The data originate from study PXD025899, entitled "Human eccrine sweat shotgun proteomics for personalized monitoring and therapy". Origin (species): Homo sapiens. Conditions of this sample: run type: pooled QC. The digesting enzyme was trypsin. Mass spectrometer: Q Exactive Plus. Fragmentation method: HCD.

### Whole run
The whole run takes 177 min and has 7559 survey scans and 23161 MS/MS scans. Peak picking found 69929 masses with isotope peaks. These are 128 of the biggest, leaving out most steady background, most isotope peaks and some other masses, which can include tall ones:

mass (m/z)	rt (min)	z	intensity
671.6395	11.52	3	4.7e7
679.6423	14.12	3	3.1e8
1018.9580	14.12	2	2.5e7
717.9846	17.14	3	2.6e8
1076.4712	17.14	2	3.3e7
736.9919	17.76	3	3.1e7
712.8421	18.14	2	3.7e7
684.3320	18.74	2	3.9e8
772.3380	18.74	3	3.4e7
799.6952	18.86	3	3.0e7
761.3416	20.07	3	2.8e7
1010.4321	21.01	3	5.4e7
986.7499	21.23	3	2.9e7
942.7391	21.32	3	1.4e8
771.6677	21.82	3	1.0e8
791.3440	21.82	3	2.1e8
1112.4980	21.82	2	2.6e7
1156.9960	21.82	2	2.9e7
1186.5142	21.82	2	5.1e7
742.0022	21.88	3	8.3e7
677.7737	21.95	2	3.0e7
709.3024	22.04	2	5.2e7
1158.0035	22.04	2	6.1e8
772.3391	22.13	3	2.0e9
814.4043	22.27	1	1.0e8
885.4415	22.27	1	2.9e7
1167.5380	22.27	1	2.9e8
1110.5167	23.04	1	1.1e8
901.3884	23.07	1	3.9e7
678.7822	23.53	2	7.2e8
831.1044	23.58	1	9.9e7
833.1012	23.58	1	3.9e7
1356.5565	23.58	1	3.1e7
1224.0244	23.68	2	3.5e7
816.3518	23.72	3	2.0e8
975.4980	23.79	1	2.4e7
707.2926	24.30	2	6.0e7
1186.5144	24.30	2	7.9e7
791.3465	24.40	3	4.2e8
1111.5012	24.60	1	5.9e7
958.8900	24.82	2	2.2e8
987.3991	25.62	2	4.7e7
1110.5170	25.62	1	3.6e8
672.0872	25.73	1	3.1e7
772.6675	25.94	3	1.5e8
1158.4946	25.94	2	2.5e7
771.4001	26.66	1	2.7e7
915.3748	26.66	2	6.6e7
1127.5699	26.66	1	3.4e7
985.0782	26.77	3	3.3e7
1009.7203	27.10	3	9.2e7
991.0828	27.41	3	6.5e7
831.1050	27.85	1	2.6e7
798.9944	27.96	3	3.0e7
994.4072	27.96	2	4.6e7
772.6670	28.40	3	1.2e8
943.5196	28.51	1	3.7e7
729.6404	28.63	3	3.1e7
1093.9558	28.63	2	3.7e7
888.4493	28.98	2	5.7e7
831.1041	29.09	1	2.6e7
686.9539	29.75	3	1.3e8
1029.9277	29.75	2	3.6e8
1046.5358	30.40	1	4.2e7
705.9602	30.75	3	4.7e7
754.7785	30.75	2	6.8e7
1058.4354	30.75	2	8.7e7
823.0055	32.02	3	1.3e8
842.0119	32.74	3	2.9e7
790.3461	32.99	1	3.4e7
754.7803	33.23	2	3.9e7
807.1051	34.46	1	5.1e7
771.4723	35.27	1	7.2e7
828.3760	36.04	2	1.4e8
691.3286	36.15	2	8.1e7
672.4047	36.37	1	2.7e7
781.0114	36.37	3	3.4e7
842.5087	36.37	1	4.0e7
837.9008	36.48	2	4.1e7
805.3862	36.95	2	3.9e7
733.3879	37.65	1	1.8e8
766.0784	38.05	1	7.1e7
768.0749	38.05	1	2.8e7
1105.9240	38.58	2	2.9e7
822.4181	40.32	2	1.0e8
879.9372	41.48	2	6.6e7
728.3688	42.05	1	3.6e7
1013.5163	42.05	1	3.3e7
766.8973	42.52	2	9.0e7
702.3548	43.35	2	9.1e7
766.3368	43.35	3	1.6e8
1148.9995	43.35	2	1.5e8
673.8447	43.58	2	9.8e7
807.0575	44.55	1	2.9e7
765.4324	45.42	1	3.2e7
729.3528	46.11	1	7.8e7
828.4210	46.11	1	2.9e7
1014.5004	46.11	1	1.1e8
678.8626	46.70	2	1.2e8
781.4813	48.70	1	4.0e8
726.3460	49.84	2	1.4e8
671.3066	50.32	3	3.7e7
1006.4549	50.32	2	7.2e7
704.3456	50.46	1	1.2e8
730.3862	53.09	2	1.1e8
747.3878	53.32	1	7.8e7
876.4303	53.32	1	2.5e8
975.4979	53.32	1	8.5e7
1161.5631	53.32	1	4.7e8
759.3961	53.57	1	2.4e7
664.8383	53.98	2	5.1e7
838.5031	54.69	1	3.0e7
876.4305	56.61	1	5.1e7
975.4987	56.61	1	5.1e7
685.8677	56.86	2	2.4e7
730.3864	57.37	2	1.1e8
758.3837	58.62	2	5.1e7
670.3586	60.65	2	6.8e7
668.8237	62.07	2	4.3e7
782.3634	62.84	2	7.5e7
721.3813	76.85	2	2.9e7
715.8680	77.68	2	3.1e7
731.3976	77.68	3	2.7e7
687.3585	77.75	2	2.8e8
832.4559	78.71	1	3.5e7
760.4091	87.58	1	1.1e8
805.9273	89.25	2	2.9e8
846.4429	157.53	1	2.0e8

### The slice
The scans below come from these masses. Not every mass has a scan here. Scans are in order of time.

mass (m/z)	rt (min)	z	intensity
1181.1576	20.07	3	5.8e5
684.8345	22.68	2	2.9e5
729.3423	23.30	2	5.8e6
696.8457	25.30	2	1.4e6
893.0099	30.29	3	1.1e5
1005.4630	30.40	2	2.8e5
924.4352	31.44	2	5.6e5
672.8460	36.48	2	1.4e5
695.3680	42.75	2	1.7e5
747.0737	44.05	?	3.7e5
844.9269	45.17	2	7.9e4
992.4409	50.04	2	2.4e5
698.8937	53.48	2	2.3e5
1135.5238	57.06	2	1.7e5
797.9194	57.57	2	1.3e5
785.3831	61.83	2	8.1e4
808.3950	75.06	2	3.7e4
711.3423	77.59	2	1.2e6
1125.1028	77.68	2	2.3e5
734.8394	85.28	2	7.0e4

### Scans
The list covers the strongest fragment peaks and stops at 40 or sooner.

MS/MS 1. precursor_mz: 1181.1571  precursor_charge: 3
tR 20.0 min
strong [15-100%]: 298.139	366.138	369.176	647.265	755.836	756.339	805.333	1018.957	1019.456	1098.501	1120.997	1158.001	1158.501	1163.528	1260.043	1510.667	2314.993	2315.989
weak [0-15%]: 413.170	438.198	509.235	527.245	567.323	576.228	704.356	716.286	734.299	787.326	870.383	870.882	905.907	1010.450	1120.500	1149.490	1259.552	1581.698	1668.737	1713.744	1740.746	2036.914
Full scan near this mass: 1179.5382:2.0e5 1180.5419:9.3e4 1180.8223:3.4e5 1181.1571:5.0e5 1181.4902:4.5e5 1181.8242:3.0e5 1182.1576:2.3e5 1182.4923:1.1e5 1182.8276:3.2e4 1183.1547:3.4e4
Likeliest peptide: DPC(cam)SNVTC(cam)SFGSTC(cam)ARSADGLTASC(cam)LC(cam)PATC(cam)R as its M+2 isotope
How sure: low, 40%
Close rivals: none of these (low, 60%)
Peak identities: y16²⁺ at 870.383; y16²⁺ 13C at 870.882; y21-NH3²⁺ at 1149.490; y21²⁺ at 1158.001; y21²⁺ 13C at 1158.501; y23²⁺ at 1260.043; y14 at 1581.698; y21 at 2314.993; y21 13C at 2315.989

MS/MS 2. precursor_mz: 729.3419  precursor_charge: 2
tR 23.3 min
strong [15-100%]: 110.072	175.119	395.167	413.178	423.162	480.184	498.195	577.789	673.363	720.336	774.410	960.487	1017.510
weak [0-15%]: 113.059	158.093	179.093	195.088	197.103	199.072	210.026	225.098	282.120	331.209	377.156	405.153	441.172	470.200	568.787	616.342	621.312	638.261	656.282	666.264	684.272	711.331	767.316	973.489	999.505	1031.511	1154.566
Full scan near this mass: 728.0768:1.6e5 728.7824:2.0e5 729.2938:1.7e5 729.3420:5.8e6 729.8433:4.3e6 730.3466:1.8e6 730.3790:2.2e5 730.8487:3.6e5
Likeliest peptide: ESSHGWTGPSTGVR
How sure: very high, 99%
Peak identities: immonium H at 110.072; y1-NH3 at 158.093; y1 at 175.119; int(HG) at 195.088; int(SH-CO) at 197.103; b2-H2O at 199.072; int(SH) at 225.098; int(SHG) at 282.120; y3 at 331.209; a4 at 413.178; b4-H2O at 423.162; b4 at 441.172; b9²⁺ at 470.200; b5-H2O at 480.184; b5 at 498.195; y11-H2O²⁺ at 568.787; y11²⁺ at 577.789; y6 at 616.342; a6 at 656.282; b6-H2O at 666.264; y7 at 673.363; b6 at 684.272; precursor-H2O²⁺ at 720.336; b7-H2O at 767.316; y8 at 774.410; y9 at 960.487; y10-H2O at 999.505; y10 at 1017.510; y11 at 1154.566

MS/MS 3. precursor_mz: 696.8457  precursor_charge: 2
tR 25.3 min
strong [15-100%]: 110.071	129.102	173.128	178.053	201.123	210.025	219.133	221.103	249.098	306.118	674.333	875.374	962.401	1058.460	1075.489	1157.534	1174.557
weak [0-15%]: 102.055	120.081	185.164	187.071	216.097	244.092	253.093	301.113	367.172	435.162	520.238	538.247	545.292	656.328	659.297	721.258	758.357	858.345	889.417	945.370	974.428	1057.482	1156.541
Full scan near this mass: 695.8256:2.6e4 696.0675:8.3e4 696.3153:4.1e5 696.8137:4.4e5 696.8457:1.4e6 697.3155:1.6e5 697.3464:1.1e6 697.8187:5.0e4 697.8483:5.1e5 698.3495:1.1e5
Likeliest peptide: ISTDKETNEGVLS
How sure: very high, 99%
Peak identities: immonium E at 102.055; a2 at 173.128; int(EG) at 187.071; b2 at 201.123; int(TN) at 216.097; y2 at 219.133; int(NE) at 244.092; int(NEG) at 301.113; b10²⁺ at 538.247; b5 at 545.292; b6-H2O at 656.328; b6 at 674.333; b7-NH3 at 758.357; b8 at 889.417; b10-H2O at 1057.482; b10-NH3 at 1058.460; b10 at 1075.489; b11-H2O at 1156.541; b11-NH3 at 1157.534; b11 at 1174.557

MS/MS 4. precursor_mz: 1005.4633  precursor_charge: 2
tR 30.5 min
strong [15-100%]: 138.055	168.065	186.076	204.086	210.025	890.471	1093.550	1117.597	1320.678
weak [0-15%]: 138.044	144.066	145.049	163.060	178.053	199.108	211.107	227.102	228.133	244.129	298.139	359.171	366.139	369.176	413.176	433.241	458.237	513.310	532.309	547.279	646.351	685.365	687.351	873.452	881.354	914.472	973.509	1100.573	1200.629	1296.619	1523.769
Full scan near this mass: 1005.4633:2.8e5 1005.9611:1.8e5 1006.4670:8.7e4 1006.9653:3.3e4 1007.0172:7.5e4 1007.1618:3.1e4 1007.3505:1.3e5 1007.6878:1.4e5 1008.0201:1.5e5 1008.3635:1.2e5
Likeliest peptide: VQPFN(HexNAc2Hex3)VTQGK
How sure: high, 90%
Peak identities: HexNAc fragment oxonium at 138.055; HexNAc fragment oxonium at 144.066; HexNAc-2H2O oxonium at 168.065; HexNAc-H2O oxonium at 186.076; HexNAc oxonium at 204.086; b2-NH3 at 211.107; b2 at 228.133; int(PFN) at 359.171; HexHexNAc oxonium at 366.139; y4 at 433.241; int(PFNV) at 458.237; y5 at 532.309; y6 at 646.351; b6 at 685.365; y8-NH3 at 873.452; y8 at 890.471; b8 at 914.472; Y0 at 1117.597; Y1 at 1320.678; Y2 at 1523.769

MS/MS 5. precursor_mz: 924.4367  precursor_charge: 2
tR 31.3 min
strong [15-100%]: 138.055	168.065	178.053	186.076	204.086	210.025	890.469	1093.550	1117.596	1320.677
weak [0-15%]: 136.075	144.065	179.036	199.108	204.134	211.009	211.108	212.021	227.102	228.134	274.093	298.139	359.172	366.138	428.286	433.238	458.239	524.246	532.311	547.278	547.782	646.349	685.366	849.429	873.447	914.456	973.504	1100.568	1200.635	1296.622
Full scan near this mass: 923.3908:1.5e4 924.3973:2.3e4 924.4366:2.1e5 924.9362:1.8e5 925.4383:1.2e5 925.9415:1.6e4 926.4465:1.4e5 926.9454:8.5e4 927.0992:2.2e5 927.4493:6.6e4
Likeliest peptide: VQPFNVTQGK carrying about 730 Da of N-glycan of unsettled composition
How sure: high, 90%
Peak identities: HexNAc fragment oxonium at 138.055; HexNAc fragment oxonium at 144.065; HexNAc-2H2O oxonium at 168.065; HexNAc-H2O oxonium at 186.076; HexNAc oxonium at 204.086; y2 at 204.134; b2-NH3 at 211.108; b2 at 228.134; int(PFN) at 359.172; HexHexNAc oxonium at 366.138; y4 at 433.238; int(PFNV) at 458.239; y5 at 532.311; y6 at 646.349; b6 at 685.366; y8-NH3 at 873.447; y8 at 890.469; b8 at 914.456; Y0 at 1117.596; Y1 at 1320.677

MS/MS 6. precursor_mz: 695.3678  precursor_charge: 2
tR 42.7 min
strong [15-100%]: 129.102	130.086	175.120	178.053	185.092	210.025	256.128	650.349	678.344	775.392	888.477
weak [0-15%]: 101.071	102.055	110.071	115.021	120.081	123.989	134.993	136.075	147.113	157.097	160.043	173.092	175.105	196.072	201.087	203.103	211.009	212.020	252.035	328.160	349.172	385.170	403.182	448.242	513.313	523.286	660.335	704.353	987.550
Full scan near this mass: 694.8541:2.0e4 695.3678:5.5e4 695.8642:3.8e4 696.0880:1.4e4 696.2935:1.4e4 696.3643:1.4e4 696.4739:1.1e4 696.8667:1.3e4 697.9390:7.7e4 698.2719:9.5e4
Likeliest peptide: TTAEVIAQQVSDK
How sure: very high, 99%
Peak identities: immonium Q at 101.071; immonium E at 102.055; y1-H2O at 129.102; y1-NH3 at 130.086; y1 at 147.113; a2 at 175.105; b2-H2O at 185.092; b2 at 203.103; b3-H2O at 256.128; int(AQQ) at 328.160; y3 at 349.172; b4-H2O at 385.170; b4 at 403.182; y4 at 448.242; y6 at 704.353; y7 at 775.392; y8 at 888.477; y9 at 987.550

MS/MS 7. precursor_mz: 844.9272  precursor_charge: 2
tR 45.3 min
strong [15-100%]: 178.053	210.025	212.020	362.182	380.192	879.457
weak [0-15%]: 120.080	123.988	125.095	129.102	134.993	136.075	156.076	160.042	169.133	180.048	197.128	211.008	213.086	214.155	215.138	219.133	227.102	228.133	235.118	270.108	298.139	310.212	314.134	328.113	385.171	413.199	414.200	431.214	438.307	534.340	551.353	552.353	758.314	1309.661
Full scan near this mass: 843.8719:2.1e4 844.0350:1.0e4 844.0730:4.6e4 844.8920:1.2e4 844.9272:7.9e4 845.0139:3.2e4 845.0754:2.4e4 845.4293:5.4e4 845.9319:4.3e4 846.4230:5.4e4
Likeliest peptide: ELHPVLKNPDDPDTV
How sure: moderate, 80%
Close rivals: none of these (very low, 20%)
Peak identities: a2 at 215.138; y2 at 219.133; int(PVL) at 310.212; int(PDT) at 314.134; int(PDD) at 328.113; b3-H2O at 362.182; b3 at 380.192; y4-H2O at 413.199; y4 at 431.214; int(PVLK) at 438.307; int(PVLKN) at 552.353; y7 at 758.314; y12 at 1309.661

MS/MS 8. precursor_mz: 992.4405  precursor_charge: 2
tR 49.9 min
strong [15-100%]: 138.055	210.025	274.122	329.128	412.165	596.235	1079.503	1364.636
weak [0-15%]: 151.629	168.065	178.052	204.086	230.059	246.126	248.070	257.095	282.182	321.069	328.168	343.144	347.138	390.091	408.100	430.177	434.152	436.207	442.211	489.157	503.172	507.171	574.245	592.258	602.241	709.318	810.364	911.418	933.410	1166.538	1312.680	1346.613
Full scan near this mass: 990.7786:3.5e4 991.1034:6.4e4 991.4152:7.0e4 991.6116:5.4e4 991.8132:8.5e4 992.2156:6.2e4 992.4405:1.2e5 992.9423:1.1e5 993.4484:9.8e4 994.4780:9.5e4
Likeliest peptide: LC(cam)C(cam)SVPTSPATTIC(cam)SSDK
How sure: very high, 99%
Peak identities: int(C(cam)S-H2O) at 230.059; a2 at 246.126; int(C(cam)S) at 248.070; b2 at 274.122; int(C(cam)C(cam)) at 321.069; int(C(cam)SV-H2O) at 329.128; int(C(cam)SV) at 347.138; int(C(cam)C(cam)S-H2O) at 390.091; int(C(cam)C(cam)S) at 408.100; b3 at 434.152; y4 at 436.207; b4-H2O at 503.172; int(C(cam)C(cam)SV) at 507.171; y5 at 596.235; b5-H2O at 602.241; y6 at 709.318; y7 at 810.364; y8 at 911.418; y10 at 1079.503; y11 at 1166.538; y13 at 1364.636

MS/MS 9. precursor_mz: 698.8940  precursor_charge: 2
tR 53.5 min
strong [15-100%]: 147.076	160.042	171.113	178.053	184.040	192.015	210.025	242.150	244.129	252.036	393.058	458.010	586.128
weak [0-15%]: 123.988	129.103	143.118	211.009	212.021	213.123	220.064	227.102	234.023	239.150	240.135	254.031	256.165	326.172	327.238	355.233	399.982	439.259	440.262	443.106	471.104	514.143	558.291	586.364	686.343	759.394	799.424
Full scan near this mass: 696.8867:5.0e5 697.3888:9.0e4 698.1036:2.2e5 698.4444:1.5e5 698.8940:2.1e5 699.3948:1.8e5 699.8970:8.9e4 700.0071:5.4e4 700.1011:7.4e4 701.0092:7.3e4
Likeliest peptide: VAALIQKLNSDPQ
How sure: low, 60%
Close rivals: none of these (low, 40%)
Peak identities: a2 at 143.118; y1 at 147.076; b2 at 171.113; y2-NH3 at 227.102; b3 at 242.150; y2 at 244.129; int(AAL) at 256.165; a4 at 327.238; b4 at 355.233

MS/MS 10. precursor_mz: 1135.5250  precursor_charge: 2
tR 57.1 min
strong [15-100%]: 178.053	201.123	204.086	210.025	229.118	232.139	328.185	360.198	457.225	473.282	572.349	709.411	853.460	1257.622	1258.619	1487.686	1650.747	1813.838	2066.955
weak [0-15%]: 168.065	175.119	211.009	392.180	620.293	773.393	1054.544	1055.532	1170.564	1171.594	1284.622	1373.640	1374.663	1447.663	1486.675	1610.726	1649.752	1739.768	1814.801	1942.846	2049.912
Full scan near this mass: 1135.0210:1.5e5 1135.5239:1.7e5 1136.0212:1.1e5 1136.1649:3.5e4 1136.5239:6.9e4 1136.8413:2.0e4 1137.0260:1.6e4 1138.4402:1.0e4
Likeliest peptide: DIVEYYNDSNGSHVLQGRFG
How sure: high, 90%
Peak identities: a2 at 201.123; b2 at 229.118; b3 at 328.185; int(VEY) at 392.180; b4 at 457.225; b5 at 620.293; y11 at 1171.594; y12 at 1258.619; y13 at 1373.640; y14 at 1487.686; y15 at 1650.747; y16 at 1813.838; y17 at 1942.846

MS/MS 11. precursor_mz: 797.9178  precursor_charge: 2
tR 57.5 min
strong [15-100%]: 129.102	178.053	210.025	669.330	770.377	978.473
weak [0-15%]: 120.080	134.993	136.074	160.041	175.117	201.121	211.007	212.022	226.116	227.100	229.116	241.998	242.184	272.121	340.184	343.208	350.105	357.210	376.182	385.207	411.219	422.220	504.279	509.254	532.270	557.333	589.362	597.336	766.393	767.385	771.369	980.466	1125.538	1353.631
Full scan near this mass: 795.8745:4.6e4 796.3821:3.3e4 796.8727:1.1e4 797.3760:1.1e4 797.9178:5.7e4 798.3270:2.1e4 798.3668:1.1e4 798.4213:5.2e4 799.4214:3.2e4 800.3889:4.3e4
Likeliest peptide: IKDLFPDGSISSSTK
How sure: very high, 99%
Peak identities: immonium F at 120.080; y1-H2O at 129.102; b2 at 242.184; b3-NH3 at 340.184; b3 at 357.210; int(DLF) at 376.182; y4 at 422.220; int(KDLF) at 504.279; y5 at 509.254; y8 at 766.393; y10 at 978.473; y11 at 1125.538; y13 at 1353.631

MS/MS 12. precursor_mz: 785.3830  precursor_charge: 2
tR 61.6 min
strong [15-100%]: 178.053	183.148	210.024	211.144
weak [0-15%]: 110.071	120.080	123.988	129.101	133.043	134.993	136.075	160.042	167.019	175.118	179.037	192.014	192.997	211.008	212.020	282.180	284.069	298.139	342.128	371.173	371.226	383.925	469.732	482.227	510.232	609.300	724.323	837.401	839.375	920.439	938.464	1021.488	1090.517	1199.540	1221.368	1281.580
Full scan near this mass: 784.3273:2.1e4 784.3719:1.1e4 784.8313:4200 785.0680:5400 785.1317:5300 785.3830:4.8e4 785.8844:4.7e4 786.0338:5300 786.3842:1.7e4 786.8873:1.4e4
Likeliest peptide: VTGDHVDLTTC(cam)PLAA
How sure: high, 90%
Peak identities: immonium H at 110.071; immonium C(cam) at 133.043; y4 at 371.226; b9²⁺ at 469.732; b5 at 510.232; b6 at 609.300; b7 at 724.323; b8 at 837.401; b9-H2O at 920.439; b9 at 938.464; b10-H2O at 1021.488; b11 at 1199.540

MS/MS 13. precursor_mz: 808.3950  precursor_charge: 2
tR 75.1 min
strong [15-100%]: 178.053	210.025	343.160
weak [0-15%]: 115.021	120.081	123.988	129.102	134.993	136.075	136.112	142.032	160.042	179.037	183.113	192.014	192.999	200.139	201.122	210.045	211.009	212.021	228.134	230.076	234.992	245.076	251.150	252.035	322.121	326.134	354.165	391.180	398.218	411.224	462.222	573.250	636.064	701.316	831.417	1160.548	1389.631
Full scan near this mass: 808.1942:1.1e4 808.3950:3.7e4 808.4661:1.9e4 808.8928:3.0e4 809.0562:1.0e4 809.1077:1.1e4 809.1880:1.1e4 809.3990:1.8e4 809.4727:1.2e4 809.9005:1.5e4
Likeliest peptide: LNDLEEALQQAKED
How sure: high, 90%
Peak identities: a2 at 200.139; b2 at 228.134; y2-H2O at 245.076; b3-NH3 at 326.134; b3 at 343.160; y3 at 391.180; y4 at 462.222; y5-NH3 at 573.250; y6-NH3 at 701.316; y7 at 831.417; y10 at 1160.548

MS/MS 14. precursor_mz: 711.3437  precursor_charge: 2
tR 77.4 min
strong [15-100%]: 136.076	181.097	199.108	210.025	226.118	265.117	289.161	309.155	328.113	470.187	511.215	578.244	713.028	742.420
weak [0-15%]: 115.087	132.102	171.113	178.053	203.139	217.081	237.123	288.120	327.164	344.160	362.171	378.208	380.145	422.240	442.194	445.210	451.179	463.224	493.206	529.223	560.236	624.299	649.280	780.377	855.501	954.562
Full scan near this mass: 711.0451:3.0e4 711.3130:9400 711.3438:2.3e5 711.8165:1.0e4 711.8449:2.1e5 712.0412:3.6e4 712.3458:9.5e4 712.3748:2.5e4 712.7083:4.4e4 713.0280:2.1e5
Likeliest peptide: DSPQTIPTYTDAL
How sure: high, 90%
Peak identities: y1 at 132.102; immonium Y at 136.076; y2 at 203.139; b5-H2O at 511.215; b5 at 529.223; b6-H2O at 624.299; y7 at 780.377

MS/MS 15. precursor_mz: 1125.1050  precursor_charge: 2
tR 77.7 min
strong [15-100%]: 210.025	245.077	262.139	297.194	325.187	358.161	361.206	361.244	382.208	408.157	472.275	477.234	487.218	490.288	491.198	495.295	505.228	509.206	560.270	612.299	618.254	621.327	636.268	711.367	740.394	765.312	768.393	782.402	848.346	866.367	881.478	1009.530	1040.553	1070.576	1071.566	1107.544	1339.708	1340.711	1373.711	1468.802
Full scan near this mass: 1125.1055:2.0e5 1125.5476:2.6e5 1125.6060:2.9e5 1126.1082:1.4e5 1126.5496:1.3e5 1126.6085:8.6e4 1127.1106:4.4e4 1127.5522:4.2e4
Likeliest peptide: (cam)-IPGGLSEAKPATPEIQEIVDK
How sure: low, 40%
Close rivals: none of these (low, 60%)
Peak identities: y2 at 262.139; a3 at 297.194; b3 at 325.187; y3 at 361.206; b4 at 382.208; b5 at 495.295; b7 at 711.367; b8 at 782.402; y9 at 1070.576; y12 at 1339.708

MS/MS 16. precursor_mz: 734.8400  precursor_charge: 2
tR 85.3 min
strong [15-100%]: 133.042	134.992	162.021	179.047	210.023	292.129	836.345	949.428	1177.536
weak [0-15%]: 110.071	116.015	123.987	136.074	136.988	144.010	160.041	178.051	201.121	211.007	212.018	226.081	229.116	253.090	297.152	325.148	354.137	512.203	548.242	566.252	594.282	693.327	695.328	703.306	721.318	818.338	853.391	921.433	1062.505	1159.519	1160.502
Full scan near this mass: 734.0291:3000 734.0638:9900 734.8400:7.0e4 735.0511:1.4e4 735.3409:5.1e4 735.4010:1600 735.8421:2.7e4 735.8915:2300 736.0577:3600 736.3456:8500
Likeliest peptide: AMFQC(cam)GLLQQLC(cam)
How sure: low, 60%
Close rivals: none of these (low, 40%)
Peak identities: immonium C(cam) at 133.042; y1 at 179.047; y2 at 292.129; y4 at 548.242; b10-H2O at 1159.519; b10-NH3 at 1160.502; b10 at 1177.536

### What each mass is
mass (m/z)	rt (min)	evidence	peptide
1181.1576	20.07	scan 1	DPC(cam)SNVTC(cam)SFGSTC(cam)ARSADGLTASC(cam)LC(cam)PATC(cam)R as its M+2 isotope (only a guess)
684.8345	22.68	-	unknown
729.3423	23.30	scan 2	ESSHGWTGPSTGVR
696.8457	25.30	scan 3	ISTDKETNEGVLS
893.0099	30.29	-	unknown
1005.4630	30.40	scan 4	VQPFN(HexNAc2Hex3)VTQGK
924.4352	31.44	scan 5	VQPFNVTQGK, glycosylated (about 730 Da of glycan, composition uncertain)
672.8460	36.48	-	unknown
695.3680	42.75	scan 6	TTAEVIAQQVSDK
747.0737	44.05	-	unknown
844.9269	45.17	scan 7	ELHPVLKNPDDPDTV (uncertain)
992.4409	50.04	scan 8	LC(cam)C(cam)SVPTSPATTIC(cam)SSDK
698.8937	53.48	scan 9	VAALIQKLNSDPQ (uncertain)
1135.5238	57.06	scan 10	DIVEYYNDSNGSHVLQGRFG
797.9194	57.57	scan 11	IKDLFPDGSISSSTK
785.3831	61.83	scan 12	VTGDHVDLTTC(cam)PLAA
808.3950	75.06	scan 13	LNDLEEALQQAKED
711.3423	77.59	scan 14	DSPQTIPTYTDAL
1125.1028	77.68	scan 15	(cam)-IPGGLSEAKPATPEIQEIVDK (only a guess)
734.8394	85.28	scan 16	AMFQC(cam)GLLQQLC(cam) (uncertain)